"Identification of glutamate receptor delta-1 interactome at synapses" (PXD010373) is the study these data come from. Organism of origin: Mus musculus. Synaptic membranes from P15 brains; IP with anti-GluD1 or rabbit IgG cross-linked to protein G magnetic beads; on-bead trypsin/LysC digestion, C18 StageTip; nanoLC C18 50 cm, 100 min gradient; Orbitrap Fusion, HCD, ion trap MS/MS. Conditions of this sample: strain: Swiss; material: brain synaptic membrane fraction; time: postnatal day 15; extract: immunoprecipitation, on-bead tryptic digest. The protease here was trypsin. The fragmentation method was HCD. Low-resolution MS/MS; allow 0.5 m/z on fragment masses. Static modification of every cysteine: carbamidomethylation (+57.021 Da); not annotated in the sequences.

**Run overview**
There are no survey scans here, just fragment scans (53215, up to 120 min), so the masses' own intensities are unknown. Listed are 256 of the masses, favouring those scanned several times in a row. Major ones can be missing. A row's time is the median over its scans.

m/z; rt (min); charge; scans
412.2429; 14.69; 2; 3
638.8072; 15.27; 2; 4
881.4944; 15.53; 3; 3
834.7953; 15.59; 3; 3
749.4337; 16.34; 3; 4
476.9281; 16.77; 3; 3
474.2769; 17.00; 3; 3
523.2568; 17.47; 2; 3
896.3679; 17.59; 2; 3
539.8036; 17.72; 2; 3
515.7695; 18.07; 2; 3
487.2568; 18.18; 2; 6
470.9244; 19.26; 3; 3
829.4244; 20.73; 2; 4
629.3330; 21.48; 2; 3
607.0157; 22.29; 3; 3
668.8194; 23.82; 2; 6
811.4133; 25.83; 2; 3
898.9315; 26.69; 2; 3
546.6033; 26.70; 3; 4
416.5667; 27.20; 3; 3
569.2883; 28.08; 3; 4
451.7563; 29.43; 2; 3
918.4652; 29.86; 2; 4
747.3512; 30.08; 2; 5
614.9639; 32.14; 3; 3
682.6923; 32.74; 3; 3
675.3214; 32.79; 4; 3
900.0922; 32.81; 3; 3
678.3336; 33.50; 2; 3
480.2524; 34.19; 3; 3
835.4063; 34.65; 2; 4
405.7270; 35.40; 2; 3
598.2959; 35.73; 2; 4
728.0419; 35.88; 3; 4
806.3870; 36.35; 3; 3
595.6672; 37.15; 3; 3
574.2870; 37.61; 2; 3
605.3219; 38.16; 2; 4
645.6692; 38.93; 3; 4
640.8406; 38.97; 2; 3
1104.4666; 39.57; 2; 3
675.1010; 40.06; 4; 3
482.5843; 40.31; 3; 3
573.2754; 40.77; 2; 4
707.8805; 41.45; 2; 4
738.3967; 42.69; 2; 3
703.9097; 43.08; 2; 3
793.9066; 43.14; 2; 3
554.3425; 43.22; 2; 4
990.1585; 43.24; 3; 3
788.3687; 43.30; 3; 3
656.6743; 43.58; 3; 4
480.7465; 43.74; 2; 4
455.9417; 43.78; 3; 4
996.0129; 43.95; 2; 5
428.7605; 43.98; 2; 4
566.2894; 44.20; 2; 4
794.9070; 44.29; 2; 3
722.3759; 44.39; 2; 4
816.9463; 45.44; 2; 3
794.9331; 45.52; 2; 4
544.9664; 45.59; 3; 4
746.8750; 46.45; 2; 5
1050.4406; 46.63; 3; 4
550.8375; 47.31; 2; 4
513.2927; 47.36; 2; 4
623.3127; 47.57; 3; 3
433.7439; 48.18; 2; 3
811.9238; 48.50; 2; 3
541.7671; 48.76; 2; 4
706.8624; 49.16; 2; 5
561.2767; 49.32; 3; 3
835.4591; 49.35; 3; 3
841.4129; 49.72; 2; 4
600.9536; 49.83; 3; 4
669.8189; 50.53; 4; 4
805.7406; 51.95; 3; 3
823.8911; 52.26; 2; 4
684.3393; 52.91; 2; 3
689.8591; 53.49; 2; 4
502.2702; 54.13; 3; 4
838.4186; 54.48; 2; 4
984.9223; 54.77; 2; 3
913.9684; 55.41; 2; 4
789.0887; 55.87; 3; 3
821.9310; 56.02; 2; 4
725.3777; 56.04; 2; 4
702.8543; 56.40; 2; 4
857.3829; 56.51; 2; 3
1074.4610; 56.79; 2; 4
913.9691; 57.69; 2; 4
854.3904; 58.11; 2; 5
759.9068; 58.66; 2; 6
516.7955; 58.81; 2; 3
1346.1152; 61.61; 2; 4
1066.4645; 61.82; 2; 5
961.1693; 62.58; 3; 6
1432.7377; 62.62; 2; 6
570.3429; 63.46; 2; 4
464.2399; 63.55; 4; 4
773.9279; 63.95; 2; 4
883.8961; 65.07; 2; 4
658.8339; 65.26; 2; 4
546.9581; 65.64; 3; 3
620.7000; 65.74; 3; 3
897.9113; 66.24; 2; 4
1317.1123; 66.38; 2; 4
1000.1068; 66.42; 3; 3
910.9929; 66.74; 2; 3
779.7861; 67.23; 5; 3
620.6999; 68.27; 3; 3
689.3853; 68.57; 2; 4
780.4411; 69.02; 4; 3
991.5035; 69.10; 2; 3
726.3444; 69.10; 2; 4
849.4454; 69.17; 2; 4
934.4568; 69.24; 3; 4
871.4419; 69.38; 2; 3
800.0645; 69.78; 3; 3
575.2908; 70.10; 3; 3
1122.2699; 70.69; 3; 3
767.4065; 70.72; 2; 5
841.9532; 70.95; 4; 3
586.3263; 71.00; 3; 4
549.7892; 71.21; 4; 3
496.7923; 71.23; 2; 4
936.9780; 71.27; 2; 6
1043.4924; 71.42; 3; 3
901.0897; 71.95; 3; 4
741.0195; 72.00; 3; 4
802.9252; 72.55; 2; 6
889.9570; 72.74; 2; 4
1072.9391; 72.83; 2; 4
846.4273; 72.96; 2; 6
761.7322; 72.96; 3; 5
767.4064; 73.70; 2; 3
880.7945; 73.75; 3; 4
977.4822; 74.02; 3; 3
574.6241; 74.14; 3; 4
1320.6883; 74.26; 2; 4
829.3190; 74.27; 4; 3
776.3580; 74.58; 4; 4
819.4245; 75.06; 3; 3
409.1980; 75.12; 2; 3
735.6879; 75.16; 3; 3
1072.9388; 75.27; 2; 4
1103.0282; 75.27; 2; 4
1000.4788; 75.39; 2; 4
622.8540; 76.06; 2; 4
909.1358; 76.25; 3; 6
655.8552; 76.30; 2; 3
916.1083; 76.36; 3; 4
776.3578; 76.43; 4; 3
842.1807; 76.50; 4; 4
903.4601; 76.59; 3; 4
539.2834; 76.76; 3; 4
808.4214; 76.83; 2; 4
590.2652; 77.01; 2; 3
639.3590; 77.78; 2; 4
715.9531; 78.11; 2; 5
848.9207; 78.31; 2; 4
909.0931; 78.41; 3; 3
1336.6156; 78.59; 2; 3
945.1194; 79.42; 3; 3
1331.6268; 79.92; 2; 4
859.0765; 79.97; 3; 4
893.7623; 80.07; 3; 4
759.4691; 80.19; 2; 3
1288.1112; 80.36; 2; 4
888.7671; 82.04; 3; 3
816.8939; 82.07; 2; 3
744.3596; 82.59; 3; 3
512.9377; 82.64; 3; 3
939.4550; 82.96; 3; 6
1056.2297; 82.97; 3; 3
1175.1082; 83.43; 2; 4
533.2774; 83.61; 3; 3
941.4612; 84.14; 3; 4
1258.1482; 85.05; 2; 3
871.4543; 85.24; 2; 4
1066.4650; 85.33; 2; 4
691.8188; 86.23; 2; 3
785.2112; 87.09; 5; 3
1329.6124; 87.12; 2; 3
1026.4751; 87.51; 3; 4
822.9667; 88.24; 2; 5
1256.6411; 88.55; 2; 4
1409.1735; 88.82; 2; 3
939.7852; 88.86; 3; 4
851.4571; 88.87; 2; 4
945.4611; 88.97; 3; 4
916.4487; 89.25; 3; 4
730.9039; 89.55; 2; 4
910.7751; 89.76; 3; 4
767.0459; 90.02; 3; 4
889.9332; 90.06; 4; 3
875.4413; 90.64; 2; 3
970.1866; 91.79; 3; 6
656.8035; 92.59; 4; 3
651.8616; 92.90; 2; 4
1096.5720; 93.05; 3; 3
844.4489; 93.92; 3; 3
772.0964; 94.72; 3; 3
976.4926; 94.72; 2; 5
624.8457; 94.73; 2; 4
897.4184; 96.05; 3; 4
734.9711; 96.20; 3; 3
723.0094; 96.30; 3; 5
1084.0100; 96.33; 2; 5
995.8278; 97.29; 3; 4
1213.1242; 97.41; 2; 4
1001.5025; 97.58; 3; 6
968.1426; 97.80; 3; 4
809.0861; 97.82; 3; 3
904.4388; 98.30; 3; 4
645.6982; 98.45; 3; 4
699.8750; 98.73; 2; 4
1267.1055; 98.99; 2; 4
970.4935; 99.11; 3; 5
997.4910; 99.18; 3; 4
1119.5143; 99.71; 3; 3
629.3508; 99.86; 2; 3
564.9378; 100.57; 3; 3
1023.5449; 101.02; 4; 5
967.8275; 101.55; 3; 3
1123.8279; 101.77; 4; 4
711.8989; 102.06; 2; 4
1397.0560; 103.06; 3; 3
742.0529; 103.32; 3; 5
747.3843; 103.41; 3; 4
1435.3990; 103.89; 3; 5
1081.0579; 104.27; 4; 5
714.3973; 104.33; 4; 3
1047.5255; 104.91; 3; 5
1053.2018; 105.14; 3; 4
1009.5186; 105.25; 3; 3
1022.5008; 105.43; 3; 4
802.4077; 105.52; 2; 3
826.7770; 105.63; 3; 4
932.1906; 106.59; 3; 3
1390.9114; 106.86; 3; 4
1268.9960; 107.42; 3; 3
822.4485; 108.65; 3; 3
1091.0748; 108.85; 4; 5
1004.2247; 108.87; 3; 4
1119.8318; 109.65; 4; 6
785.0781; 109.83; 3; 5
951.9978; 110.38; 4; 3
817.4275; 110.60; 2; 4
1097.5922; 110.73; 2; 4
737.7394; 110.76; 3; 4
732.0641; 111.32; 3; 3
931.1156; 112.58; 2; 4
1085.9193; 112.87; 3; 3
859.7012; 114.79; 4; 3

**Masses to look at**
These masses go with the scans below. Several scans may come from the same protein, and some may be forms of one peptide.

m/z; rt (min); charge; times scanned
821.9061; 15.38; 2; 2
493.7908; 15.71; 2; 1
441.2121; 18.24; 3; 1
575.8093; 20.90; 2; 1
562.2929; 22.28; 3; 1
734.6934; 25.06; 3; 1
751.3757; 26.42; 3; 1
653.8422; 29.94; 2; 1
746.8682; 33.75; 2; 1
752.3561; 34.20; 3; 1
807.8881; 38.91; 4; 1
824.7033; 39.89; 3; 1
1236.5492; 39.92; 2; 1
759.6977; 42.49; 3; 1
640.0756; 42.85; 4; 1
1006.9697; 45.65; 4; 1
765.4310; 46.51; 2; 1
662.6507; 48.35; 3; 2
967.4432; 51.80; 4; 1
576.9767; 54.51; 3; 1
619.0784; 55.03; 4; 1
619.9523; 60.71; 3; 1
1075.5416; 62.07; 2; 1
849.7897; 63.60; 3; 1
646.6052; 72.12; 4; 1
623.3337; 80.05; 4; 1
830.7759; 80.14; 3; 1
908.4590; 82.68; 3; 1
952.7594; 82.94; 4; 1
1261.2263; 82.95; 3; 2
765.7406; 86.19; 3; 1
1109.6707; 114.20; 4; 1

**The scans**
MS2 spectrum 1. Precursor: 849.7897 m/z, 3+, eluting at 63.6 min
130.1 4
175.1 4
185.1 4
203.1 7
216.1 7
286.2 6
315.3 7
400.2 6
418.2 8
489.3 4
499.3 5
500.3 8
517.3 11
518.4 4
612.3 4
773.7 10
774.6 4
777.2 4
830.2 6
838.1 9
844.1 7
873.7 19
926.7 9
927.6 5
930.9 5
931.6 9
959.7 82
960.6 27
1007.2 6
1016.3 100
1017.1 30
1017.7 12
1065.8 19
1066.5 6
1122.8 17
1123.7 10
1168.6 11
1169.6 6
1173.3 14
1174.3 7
Fragment matches: 773.7 is y14++, 830.2 is y15++, 873.7 is y16++, 959.7 is y18++, 1016.3 is y19++, 1065.8 is y20++, 1122.8 is y21++, 1173.3 is y22++, 203.1 is b2, 418.2 is b4, 517.3 is b5, 130.1 is y1-NH3, 1007.2 is y19-H2O++, 185.1 is b2-H2O, 286.2 is b3-H2O, 400.2 is b4-H2O, 499.3 is b5-H2O, 500.3 is b5-NH3, 612.3 is b6-H2O, 175.1 is a2, 489.3 is a5, 844.1 is p-H2O+++, 518.4 is b5 M+1
Call: TTTNVLGDSLGAGIVEHLSRHELK (probable, 90%)
Protein: Excitatory amino acid transporter 1 (Slc1a3, P56564)

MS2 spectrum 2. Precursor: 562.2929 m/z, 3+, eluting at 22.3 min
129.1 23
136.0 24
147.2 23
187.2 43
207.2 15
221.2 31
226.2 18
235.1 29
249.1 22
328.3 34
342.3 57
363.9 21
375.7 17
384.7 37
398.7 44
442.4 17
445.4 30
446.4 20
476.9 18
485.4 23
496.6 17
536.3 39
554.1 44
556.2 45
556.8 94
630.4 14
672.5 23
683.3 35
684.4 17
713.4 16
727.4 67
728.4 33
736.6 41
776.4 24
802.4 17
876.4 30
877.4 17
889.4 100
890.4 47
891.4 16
Fragment matches: 147.2 is y1, 630.4 is y5, 802.4 is y7, 889.4 is y8, 445.4 is y8++, 536.3 is b4, 683.3 is b5, 342.3 is b5++, 398.7 is b6++, 442.4 is b7++, 129.1 is y1-H2O, 556.2 is p-H2O+++, 684.4 is b5 M+1, 890.4 is y8 M+1
Call: ELRHFISGDEPKEK (probable, 90%)
Protein: 2',3'-cyclic-nucleotide 3'-phosphodiesterase (Cnp, P16330)

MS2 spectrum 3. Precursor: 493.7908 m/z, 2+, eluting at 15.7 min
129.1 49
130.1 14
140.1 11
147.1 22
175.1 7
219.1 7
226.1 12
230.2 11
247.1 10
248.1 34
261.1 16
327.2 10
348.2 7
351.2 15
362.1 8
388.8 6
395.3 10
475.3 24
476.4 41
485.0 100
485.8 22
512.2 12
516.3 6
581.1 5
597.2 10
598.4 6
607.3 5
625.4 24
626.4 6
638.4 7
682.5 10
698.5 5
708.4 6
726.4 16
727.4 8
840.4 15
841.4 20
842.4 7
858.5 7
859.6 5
Fragment matches: 147.1 is y1, 261.1 is y2, 362.1 is y3, 475.3 is y4, 512.2 is b4, 625.4 is b5, 726.4 is b6, 840.4 is b7, 129.1 is y1-H2O, 607.3 is b5-H2O, 708.4 is b6-H2O, 698.5 is a6, 485.0 is p-H2O++, 626.4 is b5 M+1, 727.4 is b6 M+1
Call: LRNQLTNK (secure, 98%)
Protein: Golgin subfamily A member 5 (Golga5, Q9QYE6)

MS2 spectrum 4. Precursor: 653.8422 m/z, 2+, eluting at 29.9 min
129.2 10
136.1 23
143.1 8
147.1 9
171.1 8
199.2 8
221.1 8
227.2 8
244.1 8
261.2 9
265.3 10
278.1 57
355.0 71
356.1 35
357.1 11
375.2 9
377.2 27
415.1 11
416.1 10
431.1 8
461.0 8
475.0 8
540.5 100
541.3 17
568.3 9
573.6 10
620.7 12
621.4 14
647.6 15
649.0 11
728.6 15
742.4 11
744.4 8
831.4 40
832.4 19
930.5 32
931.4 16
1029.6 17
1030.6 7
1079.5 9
Fragment matches: 147.1 is y1, 261.2 is y2, 375.2 is y3, 744.4 is y6, 831.4 is y7, 930.5 is y8, 1029.6 is y9, 278.1 is b2, 377.2 is b3, 244.1 is y2-NH3, 832.4 is y7 M+1, 931.4 is y8 M+1, 1030.6 is y9 M+1
Call: YNVVSQQLNNK (secure, 99%)
Protein: Centlein (Cntln, A2AM05)

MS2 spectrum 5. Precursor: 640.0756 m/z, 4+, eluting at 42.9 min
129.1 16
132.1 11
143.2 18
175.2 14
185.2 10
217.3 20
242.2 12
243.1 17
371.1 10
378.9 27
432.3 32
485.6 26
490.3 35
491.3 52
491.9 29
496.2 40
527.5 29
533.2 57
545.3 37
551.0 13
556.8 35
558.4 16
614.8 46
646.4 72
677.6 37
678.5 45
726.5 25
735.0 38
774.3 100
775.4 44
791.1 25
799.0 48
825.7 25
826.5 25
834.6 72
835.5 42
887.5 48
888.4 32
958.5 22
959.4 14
Fragment matches: 175.2 is y1, 432.3 is y3, 545.3 is y4, 646.4 is y5, 774.3 is y6, 887.5 is y7, 958.5 is y8, 677.6 is b12++, 735.0 is b13++, 490.3 is b13+++, 799.0 is b14++, 533.2 is b14+++, 834.6 is b15++, 556.8 is b15+++, 825.7 is b15-H2O++, 775.4 is y6 M+1, 888.4 is y7 M+1, 959.4 is y8 M+1
Call: IMQDHKEGSSLQNQALQTLQER isolated at M+3 (probable, 90%)
Protein: Golgin subfamily A member 5 (Golga5, Q9QYE6)

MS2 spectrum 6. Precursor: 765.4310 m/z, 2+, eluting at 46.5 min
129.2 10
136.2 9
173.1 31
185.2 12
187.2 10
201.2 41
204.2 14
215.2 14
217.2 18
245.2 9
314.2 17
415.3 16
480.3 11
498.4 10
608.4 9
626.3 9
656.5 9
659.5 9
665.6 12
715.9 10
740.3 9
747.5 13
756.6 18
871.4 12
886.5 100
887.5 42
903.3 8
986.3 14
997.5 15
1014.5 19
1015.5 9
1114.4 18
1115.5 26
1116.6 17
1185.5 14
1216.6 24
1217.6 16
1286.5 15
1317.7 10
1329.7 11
Fragment matches: 204.2 is y2, 886.5 is y9, 1014.5 is y10, 1115.5 is y11, 1216.6 is y12, 1329.7 is y13, 665.6 is y13++, 201.2 is b2, 314.2 is b3, 415.3 is b4, 129.2 is y1-H2O, 997.5 is y10-NH3, 656.5 is y13-H2O++, 498.4 is b5-H2O, 626.3 is b6-H2O, 173.1 is a2, 756.6 is p-H2O++, 887.5 is y9 M+1, 1015.5 is y10 M+1, 1116.6 is y11 M+1, 1217.6 is y12 M+1
Call: TVLTTQPNGLTTVGK (probable, 90%)
Protein: Dual specificity tyrosine-phosphorylation-regulated kinase 2 (Dyrk2, Q5U4C9)

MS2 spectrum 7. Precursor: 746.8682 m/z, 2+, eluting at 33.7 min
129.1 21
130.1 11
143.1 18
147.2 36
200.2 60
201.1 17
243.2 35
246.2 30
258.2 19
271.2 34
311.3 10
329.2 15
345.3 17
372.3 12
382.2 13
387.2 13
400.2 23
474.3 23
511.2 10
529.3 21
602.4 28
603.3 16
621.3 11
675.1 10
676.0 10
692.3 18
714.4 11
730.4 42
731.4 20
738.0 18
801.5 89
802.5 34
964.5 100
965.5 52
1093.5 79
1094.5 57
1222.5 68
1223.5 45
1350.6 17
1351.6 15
Fragment matches: 147.2 is y1, 246.2 is y2, 345.3 is y3, 474.3 is y4, 602.4 is y5, 730.4 is y6, 801.5 is y7, 964.5 is y8, 1093.5 is y9, 1222.5 is y10, 1350.6 is y12, 676.0 is y12++, 143.1 is b2, 200.2 is b3, 271.2 is b4, 400.2 is b5, 529.3 is b6, 692.3 is b7, 129.1 is y1-H2O, 382.2 is b5-H2O, 511.2 is b6-H2O, 243.2 is a4, 372.3 is a5, 738.0 is p-H2O++, 731.4 is y6 M+1, 802.5 is y7 M+1, 965.5 is y8 M+1, 1094.5 is y9 M+1, 1223.5 is y10 M+1, 1351.6 is y12 M+1
Call: AAGAEEYAQQEVVK (secure, 99%)
Protein: 2',3'-cyclic-nucleotide 3'-phosphodiesterase (Cnp, P16330)

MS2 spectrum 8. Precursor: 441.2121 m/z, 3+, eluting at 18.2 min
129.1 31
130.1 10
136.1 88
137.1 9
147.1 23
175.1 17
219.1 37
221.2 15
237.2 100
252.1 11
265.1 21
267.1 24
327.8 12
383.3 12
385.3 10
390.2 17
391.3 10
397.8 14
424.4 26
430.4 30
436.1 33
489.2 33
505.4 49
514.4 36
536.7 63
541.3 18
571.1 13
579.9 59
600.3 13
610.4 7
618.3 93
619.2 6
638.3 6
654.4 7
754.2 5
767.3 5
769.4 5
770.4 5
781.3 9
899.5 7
Fragment matches: 147.1 is y1, 541.3 is y4, 654.4 is y5, 327.8 is y5++, 219.1 is y5+++, 769.4 is y6, 385.3 is y6++, 514.4 is y8++, 579.9 is y9++, 781.3 is b6, 129.1 is y1-H2O, 267.1 is a2, 136.1 is immonium Y
Call: YMEEDLHRTK (secure, 99%)
Protein: Golgin subfamily A member 5 (Golga5, Q9QYE6)

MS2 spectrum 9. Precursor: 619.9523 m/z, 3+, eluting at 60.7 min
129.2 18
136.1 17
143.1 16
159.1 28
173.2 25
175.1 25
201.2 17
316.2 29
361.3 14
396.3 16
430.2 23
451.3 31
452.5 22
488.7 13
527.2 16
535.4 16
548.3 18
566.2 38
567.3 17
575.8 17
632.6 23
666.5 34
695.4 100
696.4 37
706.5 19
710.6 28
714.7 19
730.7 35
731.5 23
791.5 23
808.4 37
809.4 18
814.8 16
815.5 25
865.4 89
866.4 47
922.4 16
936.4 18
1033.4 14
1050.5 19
Fragment matches: 175.1 is y1, 451.3 is y3, 566.2 is y4, 695.4 is y5, 865.4 is y7, 936.4 is y8, 666.5 is y12++, 714.7 is y13++, 316.2 is b2, 430.2 is b3, 527.2 is b4, 361.3 is b6++, 922.4 is b8, 548.3 is y4-H2O, 808.4 is y6 or b7, 1033.4 is b10-NH3 or y9-NH3, 1050.5 is y9 or b10, 159.1 is immonium W, 567.3 is y4 M+1, 696.4 is y5 M+1, 866.4 is y7 M+1
Call: WENPPPSNAGLEDFER (secure, 99%)
Protein: cAMP-dependent protein kinase catalytic subunit beta (Prkacb, P68181)

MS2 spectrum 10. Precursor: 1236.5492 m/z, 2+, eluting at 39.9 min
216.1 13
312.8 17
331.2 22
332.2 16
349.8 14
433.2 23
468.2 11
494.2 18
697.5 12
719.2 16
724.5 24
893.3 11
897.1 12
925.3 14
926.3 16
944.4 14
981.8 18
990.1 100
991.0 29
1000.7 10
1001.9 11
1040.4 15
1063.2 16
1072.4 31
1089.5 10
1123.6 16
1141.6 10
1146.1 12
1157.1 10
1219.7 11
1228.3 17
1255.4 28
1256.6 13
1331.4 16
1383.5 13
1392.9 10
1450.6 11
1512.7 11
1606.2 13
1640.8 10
Fragment matches: 433.2 is y4, 724.5 is y6, 925.3 is y8, 1040.4 is y9, 1141.6 is y10, 1255.4 is y11, 1383.5 is y12, 990.1 is y17++, 216.1 is b2, 331.2 is b3, 494.2 is b4, 1089.5 is b9, 1331.4 is b11, 1123.6 is y10-H2O, 944.4 is b8-NH3, 1072.4 is b9-NH3, 1256.6 is y11 M+1
Call: NTDYPELQQQNTDSNYQTGQK (secure, 99%)
Protein: Golgin subfamily A member 5 (Golga5, Q9QYE6)

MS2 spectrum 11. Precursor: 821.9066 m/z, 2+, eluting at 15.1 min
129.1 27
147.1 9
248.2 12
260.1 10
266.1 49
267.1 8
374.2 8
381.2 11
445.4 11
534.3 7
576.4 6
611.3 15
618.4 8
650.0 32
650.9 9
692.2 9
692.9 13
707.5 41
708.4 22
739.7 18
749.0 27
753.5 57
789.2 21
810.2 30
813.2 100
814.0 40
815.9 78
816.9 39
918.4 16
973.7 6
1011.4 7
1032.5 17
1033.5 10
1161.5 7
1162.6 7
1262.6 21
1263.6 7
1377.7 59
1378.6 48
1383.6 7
Fragment matches: 147.1 is y1, 260.1 is y2, 374.2 is y3, 445.4 is y4, 918.4 is y9, 1032.5 is y10, 1161.5 is y11, 1262.6 is y12, 1377.7 is y13, 753.5 is y14++, 266.1 is b2, 381.2 is b3, 611.3 is b5, 1383.6 is b13, 749.0 is b14++, 129.1 is y1-H2O, 248.2 is b2-H2O, 707.5 is b6-H2O, 813.2 is p-H2O++, 1033.5 is y10 M+1, 1263.6 is y12 M+1, 1378.6 is y13 M+1
Call: HKDTENSPTTSANLK (secure, 99%)
Protein: Breast carcinoma-amplified sequence 1 homolog (Bcas1, Q80YN3)

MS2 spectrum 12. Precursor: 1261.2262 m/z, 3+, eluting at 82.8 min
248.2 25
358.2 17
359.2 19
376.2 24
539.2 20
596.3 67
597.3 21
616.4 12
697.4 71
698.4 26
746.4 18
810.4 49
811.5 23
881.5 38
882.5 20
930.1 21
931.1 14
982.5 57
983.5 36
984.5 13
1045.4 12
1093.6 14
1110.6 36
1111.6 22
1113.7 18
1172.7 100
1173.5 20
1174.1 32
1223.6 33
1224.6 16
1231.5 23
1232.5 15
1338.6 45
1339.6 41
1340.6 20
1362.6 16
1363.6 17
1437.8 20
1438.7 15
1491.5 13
Fragment matches: 248.2 is y2, 376.2 is y3, 539.2 is y4, 596.3 is y5, 697.4 is y6, 810.4 is y7, 881.5 is y8, 982.5 is y9, 1110.6 is y10, 1223.6 is y11, 1338.6 is y12, 1437.8 is y13, 1045.4 is b9, 1231.5 is b11, 616.4 is b11++, 1362.6 is b12, 1491.5 is b13, 746.4 is b13++, 1172.7 is b20++, 358.2 is y3-H2O, 359.2 is y3-NH3, 1093.6 is y10-NH3, 597.3 is y5 M+1, 698.4 is y6 M+1, 811.5 is y7 M+1, 882.5 is y8 M+1, 983.5 is y9 M+1, 1111.6 is y10 M+1, 1224.6 is y11 M+1, 1232.5 is b11 M+1, 1339.6 is y12 M+1, 1363.6 is b12 M+1, 1438.7 is y13 M+1
Call: KGELMENDQDAMEYSSEEEEVDLQTALTGYQTK (secure, 99%)
Protein: Probable ATP-dependent RNA helicase DDX46 (Ddx46, Q569Z5)

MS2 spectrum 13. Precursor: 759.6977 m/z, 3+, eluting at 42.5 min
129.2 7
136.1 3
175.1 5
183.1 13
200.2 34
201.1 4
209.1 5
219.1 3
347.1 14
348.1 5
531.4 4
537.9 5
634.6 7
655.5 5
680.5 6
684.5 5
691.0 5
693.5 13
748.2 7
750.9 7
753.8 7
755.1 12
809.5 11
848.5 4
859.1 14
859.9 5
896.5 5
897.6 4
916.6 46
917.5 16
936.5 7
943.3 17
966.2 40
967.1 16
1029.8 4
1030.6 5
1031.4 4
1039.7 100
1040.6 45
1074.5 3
Fragment matches: 175.1 is y1, 531.4 is y4, 848.5 is y7, 680.5 is y11++, 809.5 is y13++, 859.1 is y14++, 916.6 is y15++, 966.2 is y16++, 1039.7 is y17++, 693.5 is y17+++, 200.2 is b2, 347.1 is b3, 750.9 is b13++, 1030.6 is y17-H2O++, 183.1 is b2-NH3, 753.8 is p-H2O+++
Call: AQFVDVEEREPEAMDVKER (secure, 99%)
Protein: Isoform 3 of Teneurin-4 (Tenm4, Q3UHK6-3) (or a close relative)

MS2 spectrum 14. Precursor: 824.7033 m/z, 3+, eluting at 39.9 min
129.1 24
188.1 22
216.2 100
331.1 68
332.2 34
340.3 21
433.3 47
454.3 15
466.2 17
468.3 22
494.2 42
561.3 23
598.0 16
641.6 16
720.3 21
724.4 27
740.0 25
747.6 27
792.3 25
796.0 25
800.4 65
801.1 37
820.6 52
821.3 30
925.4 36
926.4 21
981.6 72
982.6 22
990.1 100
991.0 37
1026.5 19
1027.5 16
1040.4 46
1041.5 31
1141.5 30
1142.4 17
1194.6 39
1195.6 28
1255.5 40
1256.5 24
Same neutral mass as scan 10, in a different charge state and at about the same time. Shared peaks include scan 10's b4, y4, y6, y8, y9, y10, y11 and y17++.
Fragment matches: 332.2 is y3, 433.3 is y4, 561.3 is y5, 724.4 is y6, 925.4 is y8, 1040.4 is y9, 1141.5 is y10, 1255.5 is y11, 820.6 is y14++, 990.1 is y17++, 216.2 is b2, 331.1 is b3, 494.2 is b4, 720.3 is b6, 129.1 is y1-H2O, 821.3 is y7-NH3, 747.6 is y13-H2O++, 188.1 is a2, 466.2 is a4, 926.4 is y8 M+1, 1041.5 is y9 M+1, 1142.4 is y10 M+1, 1256.5 is y11 M+1
Call: NTDYPELQQQNTDSNYQTGQK (secure, 99%)
Protein: Golgin subfamily A member 5 (Golga5, Q9QYE6)

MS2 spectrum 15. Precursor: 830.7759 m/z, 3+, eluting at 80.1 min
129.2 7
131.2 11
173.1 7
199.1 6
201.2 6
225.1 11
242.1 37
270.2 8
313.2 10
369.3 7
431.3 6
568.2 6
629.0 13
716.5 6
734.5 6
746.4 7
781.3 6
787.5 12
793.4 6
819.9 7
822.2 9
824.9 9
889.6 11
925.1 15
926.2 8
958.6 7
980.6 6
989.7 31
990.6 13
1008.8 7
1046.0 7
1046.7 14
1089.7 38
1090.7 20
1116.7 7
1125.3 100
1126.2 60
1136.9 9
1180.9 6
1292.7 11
Fragment matches: 716.5 is y6, 889.6 is y15++, 925.1 is y16++, 989.7 is y17++, 1046.0 is y18++, 1089.7 is y19++, 1125.3 is y20++, 793.4 is y21+++, 242.1 is b2, 313.2 is b3, 129.2 is y1-H2O, 225.1 is b2-NH3, 824.9 is p-H2O+++
Call: LQASIEASQELDKVFDAIEQKK (probable, 90%)
Protein: Inverted formin-2 (Inf2, Q0GNC1)

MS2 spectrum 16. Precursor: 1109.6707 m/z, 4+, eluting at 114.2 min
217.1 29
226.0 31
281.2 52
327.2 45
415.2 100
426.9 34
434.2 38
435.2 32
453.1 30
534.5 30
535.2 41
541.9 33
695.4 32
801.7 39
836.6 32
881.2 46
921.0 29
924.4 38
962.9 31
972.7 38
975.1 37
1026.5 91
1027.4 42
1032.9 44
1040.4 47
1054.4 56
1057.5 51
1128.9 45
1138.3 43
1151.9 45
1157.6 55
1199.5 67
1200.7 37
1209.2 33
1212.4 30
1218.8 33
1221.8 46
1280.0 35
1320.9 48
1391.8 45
Fragment matches: no assignments
Call: no reliable match

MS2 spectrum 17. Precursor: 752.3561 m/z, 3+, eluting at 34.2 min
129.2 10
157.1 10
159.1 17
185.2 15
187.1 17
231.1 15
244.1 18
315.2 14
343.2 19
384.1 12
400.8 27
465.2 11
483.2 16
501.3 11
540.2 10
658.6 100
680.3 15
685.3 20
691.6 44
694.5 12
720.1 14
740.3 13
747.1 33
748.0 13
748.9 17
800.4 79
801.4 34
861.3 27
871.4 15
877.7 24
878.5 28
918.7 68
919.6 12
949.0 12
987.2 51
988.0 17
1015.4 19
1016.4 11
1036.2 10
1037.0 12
Fragment matches: 231.1 is y2, 800.4 is y7, 400.8 is y7++, 871.4 is y8, 1015.4 is y10, 877.7 is y18++, 187.1 is b2, 244.1 is b3, 343.2 is b4, 501.3 is b6, 949.0 is b21++, 685.3 is y6-H2O, 483.2 is b6-H2O, 159.1 is a2, 315.2 is a4, 801.4 is y7 M+1, 1016.4 is y10 M+1
Call: SVGVSAPAGGQEAEGSAPTRSQDP (probable, 90%)
Protein: Megakaryocyte-associated tyrosine-protein kinase (Matk, P41242)

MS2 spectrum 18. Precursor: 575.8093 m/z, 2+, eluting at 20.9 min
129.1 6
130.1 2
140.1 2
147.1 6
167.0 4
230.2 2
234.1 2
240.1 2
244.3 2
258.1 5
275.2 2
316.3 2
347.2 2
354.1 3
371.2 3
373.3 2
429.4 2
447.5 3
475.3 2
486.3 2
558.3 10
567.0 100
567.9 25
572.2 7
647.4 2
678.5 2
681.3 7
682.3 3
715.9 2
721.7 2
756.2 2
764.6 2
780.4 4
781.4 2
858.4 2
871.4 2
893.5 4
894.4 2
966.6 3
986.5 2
Fragment matches: 147.1 is y1, 275.2 is y2, 681.3 is y5, 780.4 is y6, 893.5 is y7, 371.2 is b3, 129.1 is y1-H2O, 240.1 is b2-H2O, 354.1 is b3-NH3, 858.4 is b7-H2O, 986.5 is b8-H2O, 567.0 is p-H2O++, 682.3 is y5 M+1, 781.4 is y6 M+1, 894.4 is y7 M+1
Call: QELVDYKQK (secure, 99%)
Protein: Golgin subfamily A member 5 (Golga5, Q9QYE6)

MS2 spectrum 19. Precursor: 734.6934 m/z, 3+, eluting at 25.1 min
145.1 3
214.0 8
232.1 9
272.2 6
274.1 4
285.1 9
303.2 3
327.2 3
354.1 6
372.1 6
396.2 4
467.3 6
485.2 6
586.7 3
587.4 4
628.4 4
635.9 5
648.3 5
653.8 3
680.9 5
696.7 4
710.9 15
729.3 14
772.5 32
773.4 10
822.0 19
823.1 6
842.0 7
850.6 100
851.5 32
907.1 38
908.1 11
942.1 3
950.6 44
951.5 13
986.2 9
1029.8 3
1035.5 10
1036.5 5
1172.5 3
Fragment matches: 272.2 is y2, 1035.5 is y9, 1172.5 is y10, 772.5 is y14++, 822.0 is y15++, 850.6 is y16++, 907.1 is y17++, 950.6 is y18++, 986.2 is y19++, 1029.8 is y20++, 145.1 is b2, 232.1 is b3, 303.2 is b4, 214.0 is b3-H2O, 285.1 is b4-H2O, 372.1 is b5-H2O, 485.2 is b6-H2O, 710.9 is b16-H2O++, 1036.5 is y9 M+1
Call: SGSASLGVAANDHPSSLQNHPR (secure, 99%)
Protein: Isoform 3 of Teneurin-4 (Tenm4, Q3UHK6-3) (or a close relative)

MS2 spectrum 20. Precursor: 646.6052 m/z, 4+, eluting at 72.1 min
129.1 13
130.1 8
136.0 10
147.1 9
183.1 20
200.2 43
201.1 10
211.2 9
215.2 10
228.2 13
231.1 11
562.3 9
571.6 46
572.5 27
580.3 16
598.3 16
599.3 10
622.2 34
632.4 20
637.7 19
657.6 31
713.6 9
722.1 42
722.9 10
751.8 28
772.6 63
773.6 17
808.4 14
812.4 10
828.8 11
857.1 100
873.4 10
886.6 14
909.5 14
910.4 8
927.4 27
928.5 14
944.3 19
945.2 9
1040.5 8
Fragment matches: 147.1 is y1, 873.4 is y8, 622.2 is y12++, 657.6 is y13++, 722.1 is y14++, 772.6 is y15++, 828.8 is y16++, 886.6 is y17++, 944.3 is y18++, 200.2 is b3++, 598.3 is b5, 812.4 is b7, 927.4 is b8, 1040.5 is b9, 129.1 is y1-H2O, 580.3 is b5-H2O, 909.5 is b8-H2O, 215.2 is a2, 928.5 is b8 M+1
Call: ELRAQVDDLTEAVAAKDSQLAVLK (secure, 99%)
Protein: Golgin subfamily A member 5 (Golga5, Q9QYE6)

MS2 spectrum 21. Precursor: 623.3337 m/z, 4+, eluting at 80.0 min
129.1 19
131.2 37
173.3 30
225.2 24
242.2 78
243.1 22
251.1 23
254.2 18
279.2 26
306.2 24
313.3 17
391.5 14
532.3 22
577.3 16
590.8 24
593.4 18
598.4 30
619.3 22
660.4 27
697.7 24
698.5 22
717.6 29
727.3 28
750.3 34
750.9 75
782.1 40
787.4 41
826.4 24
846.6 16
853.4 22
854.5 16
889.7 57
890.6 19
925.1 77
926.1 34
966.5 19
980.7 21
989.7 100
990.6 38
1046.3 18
Same neutral mass as scan 15, at another charge and at about the same time. Recurring here: that scan's b2, b3, y15++, y16++, y17++ and y18++.
Fragment matches: 532.3 is y4, 717.6 is y12++, 782.1 is y13++, 889.7 is y15++, 593.4 is y15+++, 925.1 is y16++, 989.7 is y17++, 1046.3 is y18++, 242.2 is b2, 313.3 is b3, 129.1 is y1-H2O, 225.2 is b2-NH3
Call: LQASIEASQELDKVFDAIEQKK (probable, 90%)
Protein: Inverted formin-2 (Inf2, Q0GNC1)

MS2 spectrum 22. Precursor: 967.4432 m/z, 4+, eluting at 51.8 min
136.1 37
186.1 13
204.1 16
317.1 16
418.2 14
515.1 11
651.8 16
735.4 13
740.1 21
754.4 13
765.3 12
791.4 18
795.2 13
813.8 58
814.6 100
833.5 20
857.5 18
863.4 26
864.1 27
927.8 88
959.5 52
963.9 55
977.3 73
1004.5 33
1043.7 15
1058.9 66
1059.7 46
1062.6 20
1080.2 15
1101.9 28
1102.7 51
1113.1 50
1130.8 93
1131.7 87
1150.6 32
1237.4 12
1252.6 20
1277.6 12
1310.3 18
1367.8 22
Fragment matches: 1277.6 is y10, 765.3 is y12++, 813.8 is y13++, 863.4 is y14++, 927.8 is y15++, 977.3 is y16++, 1058.9 is y17++, 1101.9 is y18++, 735.4 is y18+++, 1130.8 is y19++, 754.4 is y19+++, 1252.6 is y21++, 1004.5 is y26+++, 1080.2 is y28+++, 1150.6 is y31+++, 186.1 is b2, 317.1 is b3, 418.2 is b4, 857.5 is b9, 515.1 is b6-NH3, 1062.6 is b21-H2O++, 136.1 is immonium Y
Call: QGMTGGPNNGGYDDDQGSYVQVPHDHVAYRYEVLK (secure, 99%)
Protein: Dual specificity tyrosine-phosphorylation-regulated kinase 2 (Dyrk2, Q5U4C9)

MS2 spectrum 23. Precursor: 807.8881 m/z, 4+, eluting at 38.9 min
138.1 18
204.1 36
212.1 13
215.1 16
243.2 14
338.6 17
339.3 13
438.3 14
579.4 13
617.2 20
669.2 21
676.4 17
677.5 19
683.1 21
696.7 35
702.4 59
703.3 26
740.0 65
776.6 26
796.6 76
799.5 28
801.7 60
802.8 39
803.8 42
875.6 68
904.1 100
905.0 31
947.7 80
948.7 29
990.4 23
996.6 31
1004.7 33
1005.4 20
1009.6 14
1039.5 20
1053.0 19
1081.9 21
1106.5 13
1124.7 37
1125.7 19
Fragment matches: 683.1 is y13++, 740.0 is y14++, 796.6 is y15++, 904.1 is y18++, 947.7 is y19++, 1004.7 is y20++, 1053.0 is y21++, 702.4 is y21+++, 1081.9 is y22++, 996.6 is y30+++, 243.2 is b2, 1124.7 is b11, 1106.5 is b11-H2O, 215.1 is a2, 438.3 is y8++ or b8-H2O++, 875.6 is y8 or y17++, 1039.5 is y31+++ or a10, 803.8 is p-H2O++++, 1125.7 is b11 M+1
Call: LEQQVHSASSGPNSGSAINMSGVDSGEGTRLR (probable, 90%)
Protein: Golgin subfamily A member 5 (Golga5, Q9QYE6)

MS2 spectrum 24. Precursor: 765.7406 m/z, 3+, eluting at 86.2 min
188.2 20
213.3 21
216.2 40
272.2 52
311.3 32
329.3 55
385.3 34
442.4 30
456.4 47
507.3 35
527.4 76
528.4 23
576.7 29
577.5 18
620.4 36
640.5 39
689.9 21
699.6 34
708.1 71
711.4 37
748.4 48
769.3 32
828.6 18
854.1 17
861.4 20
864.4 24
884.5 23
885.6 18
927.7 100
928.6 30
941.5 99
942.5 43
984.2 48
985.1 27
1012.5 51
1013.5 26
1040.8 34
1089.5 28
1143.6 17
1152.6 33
Fragment matches: 272.2 is y2, 385.3 is y3, 456.4 is y4, 527.4 is y5, 640.5 is y6, 884.5 is y8, 941.5 is y9, 507.3 is y10++, 1143.6 is y11, 927.7 is y17++, 984.2 is y18++, 1040.8 is y19++, 216.2 is b2, 329.3 is b3, 442.4 is b4, 1152.6 is b10, 576.7 is b10++, 828.6 is b15++, 311.3 is b3-H2O, 188.2 is a2, 1012.5 is b19++ or y10, 528.4 is y5 M+1, 942.5 is y9 M+1
Call: NTILPKDLQEMAGDEIAALPR (secure, 99%)
Protein: Small ribosomal subunit protein uS14m (Mrps14, Q9CR88)

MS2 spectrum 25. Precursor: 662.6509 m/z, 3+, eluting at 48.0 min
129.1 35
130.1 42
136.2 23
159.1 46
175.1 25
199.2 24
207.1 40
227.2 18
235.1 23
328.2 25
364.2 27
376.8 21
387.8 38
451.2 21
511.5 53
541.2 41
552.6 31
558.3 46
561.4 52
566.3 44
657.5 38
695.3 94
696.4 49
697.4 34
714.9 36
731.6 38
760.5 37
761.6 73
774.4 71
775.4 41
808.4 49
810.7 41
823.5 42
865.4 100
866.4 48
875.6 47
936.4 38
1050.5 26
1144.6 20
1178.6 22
Compared with scan 9, this peptide measures about 128.10 Da heavier. Shared peaks include that scan's y1, y3, y4, y5, y7 and y13++. Shifted by that mass: scan 9's b3 to 558.3 (b4 here).
Fragment matches: 175.1 is y1, 451.2 is y3, 566.3 is y4, 695.3 is y5, 808.4 is y6, 865.4 is y7, 714.9 is y13++, 558.3 is b4, 328.2 is b5++, 376.8 is b6++, 561.4 is b10++, 1178.6 is b11, 541.2 is b4-NH3, 936.4 is y8 or b8, 1050.5 is y9 or b9, 159.1 is immonium W, 696.4 is y5 M+1, 866.4 is y7 M+1
Call: KWENPPPSNAGLEDFER (secure, 99%)
Protein: cAMP-dependent protein kinase catalytic subunit beta (Prkacb, P68181)

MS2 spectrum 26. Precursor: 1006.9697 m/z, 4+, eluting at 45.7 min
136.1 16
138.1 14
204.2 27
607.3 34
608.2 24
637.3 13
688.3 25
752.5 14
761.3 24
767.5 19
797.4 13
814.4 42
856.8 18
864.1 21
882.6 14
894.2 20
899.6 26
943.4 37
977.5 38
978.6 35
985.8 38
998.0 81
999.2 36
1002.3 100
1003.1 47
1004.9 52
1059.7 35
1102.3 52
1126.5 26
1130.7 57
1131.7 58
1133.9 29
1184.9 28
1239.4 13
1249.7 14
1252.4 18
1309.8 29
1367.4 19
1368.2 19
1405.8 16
Fragment matches: 977.5 is y16++, 1102.3 is y18++, 1130.7 is y19++, 1252.4 is y21++, 1309.8 is y22++, 1367.4 is y23++, 1131.7 is y30+++, 688.3 is b7, 899.6 is b9, 1405.8 is b14, 761.3 is b15++, 882.6 is b17++, 1002.3 is p-H2O++++, 136.1 is immonium Y
Call: RQGMTGGPNNGGYDDDQGSYVQVPHDHVAYRYEVLK isolated at M+2 (favoured, 80%) / RQGMTGGPNN[Deamidated]GGYDDDQGSYVQVPHDHVAYRYEVLK isolated at M+1 (outside chance, 5%)
Deamidation and a 13C precursor both add about 1 Da.
Protein: Dual specificity tyrosine-phosphorylation-regulated kinase 2 (Dyrk2, Q5U4C9)

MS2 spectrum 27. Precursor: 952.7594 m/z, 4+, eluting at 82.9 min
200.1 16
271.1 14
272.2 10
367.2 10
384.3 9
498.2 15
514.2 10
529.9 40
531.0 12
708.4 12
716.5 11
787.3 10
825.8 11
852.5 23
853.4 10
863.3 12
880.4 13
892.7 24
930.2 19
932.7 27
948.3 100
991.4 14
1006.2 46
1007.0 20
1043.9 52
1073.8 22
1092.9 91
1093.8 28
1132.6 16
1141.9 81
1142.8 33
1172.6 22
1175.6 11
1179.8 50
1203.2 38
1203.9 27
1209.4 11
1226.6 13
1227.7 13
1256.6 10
Fragment matches: 529.9 is y10++, 1073.8 is y22++, 787.3 is y24+++, 825.8 is y25+++, 863.3 is y26+++, 930.2 is y28+++, 1006.2 is y30+++, 1043.9 is y31+++, 1092.9 is y32+++, 1141.9 is y33+++, 1203.2 is y35+++, 200.1 is b2, 271.1 is b3, 384.3 is b4, 1132.6 is b10, 367.2 is b4-NH3, 514.2 is b5-NH3, 991.4 is a9, 1226.6 is y12 or b24++
Call: QAALFFLNNISLDGRPPSLGPGGEKPAPPPPPPTEAR isolated at M+2 (probable, 90%)
Protein: CDK5 and ABL1 enzyme substrate 2 (Cables2, Q8K3M5)

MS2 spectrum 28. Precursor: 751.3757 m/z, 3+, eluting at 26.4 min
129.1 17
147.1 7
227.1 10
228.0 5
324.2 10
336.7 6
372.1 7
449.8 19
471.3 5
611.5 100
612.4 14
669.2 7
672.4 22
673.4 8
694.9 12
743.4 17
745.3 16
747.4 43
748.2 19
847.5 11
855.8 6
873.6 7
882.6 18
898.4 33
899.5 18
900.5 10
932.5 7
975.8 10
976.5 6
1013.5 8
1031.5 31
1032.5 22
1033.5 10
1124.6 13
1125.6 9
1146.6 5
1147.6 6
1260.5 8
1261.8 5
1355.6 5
Fragment matches: 147.1 is y1, 672.4 is y7, 336.7 is y7++, 898.4 is y9, 449.8 is y9++, 1124.6 is y11, 611.5 is y12++, 882.6 is y17++, 975.8 is y19++, 847.5 is b8, 1031.5 is b10, 129.1 is y1-H2O, 873.6 is y17-H2O++, 372.1 is b4-H2O, 471.3 is b5-H2O, 1013.5 is b10-H2O, 673.4 is y7 M+1, 899.5 is y9 M+1, 1125.6 is y11 M+1
Call: TSNSVEKTPSPPEPEPAGTAQK (probable, 90%)
Protein: Breast carcinoma-amplified sequence 1 homolog (Bcas1, Q80YN3)

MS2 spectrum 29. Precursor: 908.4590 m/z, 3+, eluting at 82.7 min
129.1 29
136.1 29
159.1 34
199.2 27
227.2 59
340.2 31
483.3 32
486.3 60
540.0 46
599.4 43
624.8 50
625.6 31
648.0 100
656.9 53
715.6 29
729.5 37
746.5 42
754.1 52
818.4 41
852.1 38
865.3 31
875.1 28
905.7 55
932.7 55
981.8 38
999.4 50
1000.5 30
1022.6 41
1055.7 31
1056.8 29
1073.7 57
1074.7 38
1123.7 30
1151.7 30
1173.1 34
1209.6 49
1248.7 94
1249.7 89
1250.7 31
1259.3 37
Fragment matches: 486.3 is y5, 599.4 is y6, 746.5 is y7, 1022.6 is y9, 1151.7 is y10, 1248.7 is y11, 624.8 is y11++, 483.3 is b8++, 540.0 is b9++, 656.9 is b11++, 129.1 is y1-H2O, 715.6 is y18-H2O+++, 818.4 is b7-H2O, 648.0 is b11-H2O++, 136.1 is immonium Y, 1249.7 is y11 M+1
Call: LTAFEHHEIFSYPEIYFLGPNAK (probable, 90%)
Protein: Dual specificity tyrosine-phosphorylation-regulated kinase 2 (Dyrk2, Q5U4C9)

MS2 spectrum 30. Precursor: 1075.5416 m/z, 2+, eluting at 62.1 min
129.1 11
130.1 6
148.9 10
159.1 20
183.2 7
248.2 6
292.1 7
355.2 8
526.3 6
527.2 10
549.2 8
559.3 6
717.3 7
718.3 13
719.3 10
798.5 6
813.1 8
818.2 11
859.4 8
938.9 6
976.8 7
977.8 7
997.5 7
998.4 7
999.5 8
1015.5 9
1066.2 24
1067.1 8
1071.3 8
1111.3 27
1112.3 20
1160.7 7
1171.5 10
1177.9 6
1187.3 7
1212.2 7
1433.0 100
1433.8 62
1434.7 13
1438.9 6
Fragment matches: no assignments
Call: unknown

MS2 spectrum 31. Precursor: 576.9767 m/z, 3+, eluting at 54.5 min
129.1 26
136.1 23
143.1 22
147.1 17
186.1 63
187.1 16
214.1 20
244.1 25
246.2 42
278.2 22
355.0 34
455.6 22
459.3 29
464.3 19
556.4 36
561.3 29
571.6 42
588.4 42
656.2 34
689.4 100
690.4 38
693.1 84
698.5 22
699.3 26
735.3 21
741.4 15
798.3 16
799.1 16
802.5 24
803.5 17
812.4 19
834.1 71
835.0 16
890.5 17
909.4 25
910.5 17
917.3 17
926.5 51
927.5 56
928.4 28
Compared with scan 20, the neutral mass is about 854.48 Da lighter. Recurring here: scan 20's b7, b8 and y1.
Fragment matches: 147.1 is y1, 459.3 is y5, 588.4 is y6, 689.4 is y7, 802.5 is y8, 812.4 is b7, 927.5 is b8, 464.3 is b8++, 571.6 is b10++, 129.1 is y1-H2O, 909.4 is b8-H2O, 690.4 is y7 M+1, 910.5 is b8-H2O M+1, 928.4 is b8 M+1
Call: ELRAQVDDLTEAVAAK (probable, 90%)
Protein: Golgin subfamily A member 5 (Golga5, Q9QYE6)

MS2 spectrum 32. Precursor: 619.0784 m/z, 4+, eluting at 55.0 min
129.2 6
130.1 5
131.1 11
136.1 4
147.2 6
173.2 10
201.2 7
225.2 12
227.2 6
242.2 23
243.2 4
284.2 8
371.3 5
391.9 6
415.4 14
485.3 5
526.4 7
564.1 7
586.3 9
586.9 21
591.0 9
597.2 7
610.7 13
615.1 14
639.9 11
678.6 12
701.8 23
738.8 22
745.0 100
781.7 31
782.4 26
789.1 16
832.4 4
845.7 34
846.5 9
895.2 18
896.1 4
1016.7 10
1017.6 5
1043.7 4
Fragment matches: 147.2 is y1, 832.4 is y7, 789.1 is y14++, 526.4 is y14+++, 845.7 is y15++, 564.1 is y15+++, 895.2 is y16++, 597.2 is y16+++, 639.9 is y17+++, 745.0 is y20+++, 242.2 is b2, 371.3 is b3, 129.2 is y1-H2O, 225.2 is b2-NH3, 701.8 is y12++ or y19+++, 1016.7 is y9 or y18++
Call: LQEADQVLSSRTEALEALRSEK (secure, 99%)
Protein: Golgin subfamily A member 5 (Golga5, Q9QYE6)

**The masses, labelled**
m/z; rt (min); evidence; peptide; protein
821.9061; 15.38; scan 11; HKDTENSPTTSANLK; Bcas1
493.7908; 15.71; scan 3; LRNQLTNK; Golga5
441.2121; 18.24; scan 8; YMEEDLHRTK; Golga5
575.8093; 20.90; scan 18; QELVDYKQK; Golga5
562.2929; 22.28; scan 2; ELRHFISGDEPKEK; Cnp
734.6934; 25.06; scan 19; SGSASLGVAANDHPSSLQNHPR; Tenm4 (or a close relative)
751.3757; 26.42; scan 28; TSNSVEKTPSPPEPEPAGTAQK; Bcas1
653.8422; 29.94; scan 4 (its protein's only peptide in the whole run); YNVVSQQLNNK; Cntln (rests on one peptide)
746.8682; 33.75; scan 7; AAGAEEYAQQEVVK; Cnp
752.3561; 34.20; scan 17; SVGVSAPAGGQEAEGSAPTRSQDP; Matk
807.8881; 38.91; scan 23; LEQQVHSASSGPNSGSAINMSGVDSGEGTRLR; Golga5
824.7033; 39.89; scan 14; NTDYPELQQQNTDSNYQTGQK; Golga5
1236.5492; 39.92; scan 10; NTDYPELQQQNTDSNYQTGQK; Golga5
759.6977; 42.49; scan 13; AQFVDVEEREPEAMDVKER; Tenm4 (or a close relative)
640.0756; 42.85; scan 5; IMQDHKEGSSLQNQALQTLQER isolated at M+3; Golga5
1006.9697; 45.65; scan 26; RQGMTGGPNNGGYDDDQGSYVQVPHDHVAYRYEVLK isolated at M+2 (uncertain); Dyrk2
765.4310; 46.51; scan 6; TVLTTQPNGLTTVGK; Dyrk2
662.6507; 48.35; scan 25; KWENPPPSNAGLEDFER; Prkacb
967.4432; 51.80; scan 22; QGMTGGPNNGGYDDDQGSYVQVPHDHVAYRYEVLK; Dyrk2
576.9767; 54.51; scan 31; ELRAQVDDLTEAVAAK; Golga5
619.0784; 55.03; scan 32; LQEADQVLSSRTEALEALRSEK; Golga5
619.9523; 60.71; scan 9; WENPPPSNAGLEDFER; Prkacb
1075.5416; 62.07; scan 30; unassigned; -
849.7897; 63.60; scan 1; TTTNVLGDSLGAGIVEHLSRHELK; Slc1a3
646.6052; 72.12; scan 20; ELRAQVDDLTEAVAAKDSQLAVLK; Golga5
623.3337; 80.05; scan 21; LQASIEASQELDKVFDAIEQKK; Inf2
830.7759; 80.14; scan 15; LQASIEASQELDKVFDAIEQKK; Inf2
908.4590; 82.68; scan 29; LTAFEHHEIFSYPEIYFLGPNAK; Dyrk2
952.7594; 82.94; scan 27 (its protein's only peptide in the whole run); QAALFFLNNISLDGRPPSLGPGGEKPAPPPPPPTEAR isolated at M+2; Cables2 (rests on one peptide)
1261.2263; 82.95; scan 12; KGELMENDQDAMEYSSEEEEVDLQTALTGYQTK; Ddx46
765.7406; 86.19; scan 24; NTILPKDLQEMAGDEIAALPR; Mrps14
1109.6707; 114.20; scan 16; unassigned; -

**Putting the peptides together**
- Scans 2 and 7: 2 peptides of 2',3'-cyclic-nucleotide 3'-phosphodiesterase (Cnp, P16330). These scans cover residues 221-234 and 261-274 of its 420 residues.
- Scans 3, 5, 8, 10, 14, 18, 20, 23, 31 and 32: 9 peptides of Golgin subfamily A member 5 (Golga5, Q9QYE6). These scans cover residues 39-59, 280-303, 306-327, 330-351, 424-432, 542-551, 568-575 and 620-651 of its 729 residues.
- Scans 6, 22, 26 and 29: 4 peptides of Dual specificity tyrosine-phosphorylation-regulated kinase 2 (Dyrk2, Q5U4C9). These scans cover residues 100-114, 165-187 and 189-224 of its 599 residues.
- Scans 9 and 25: 2 peptides of cAMP-dependent protein kinase catalytic subunit beta (Prkacb, P68181). These scans cover residues 30-46 of its 351 residues.
- Scans 11 and 28: 2 peptides of Breast carcinoma-amplified sequence 1 homolog (Bcas1, Q80YN3). These scans cover residues 354-368 and 516-537 of its 633 residues.
- Scans 13 and 19: 2 peptides of Isoform 3 of Teneurin-4 (Tenm4, Q3UHK6-3). These scans cover residues 13-31 and 249-270 of its 2833 residues. Each could also come from a close relative.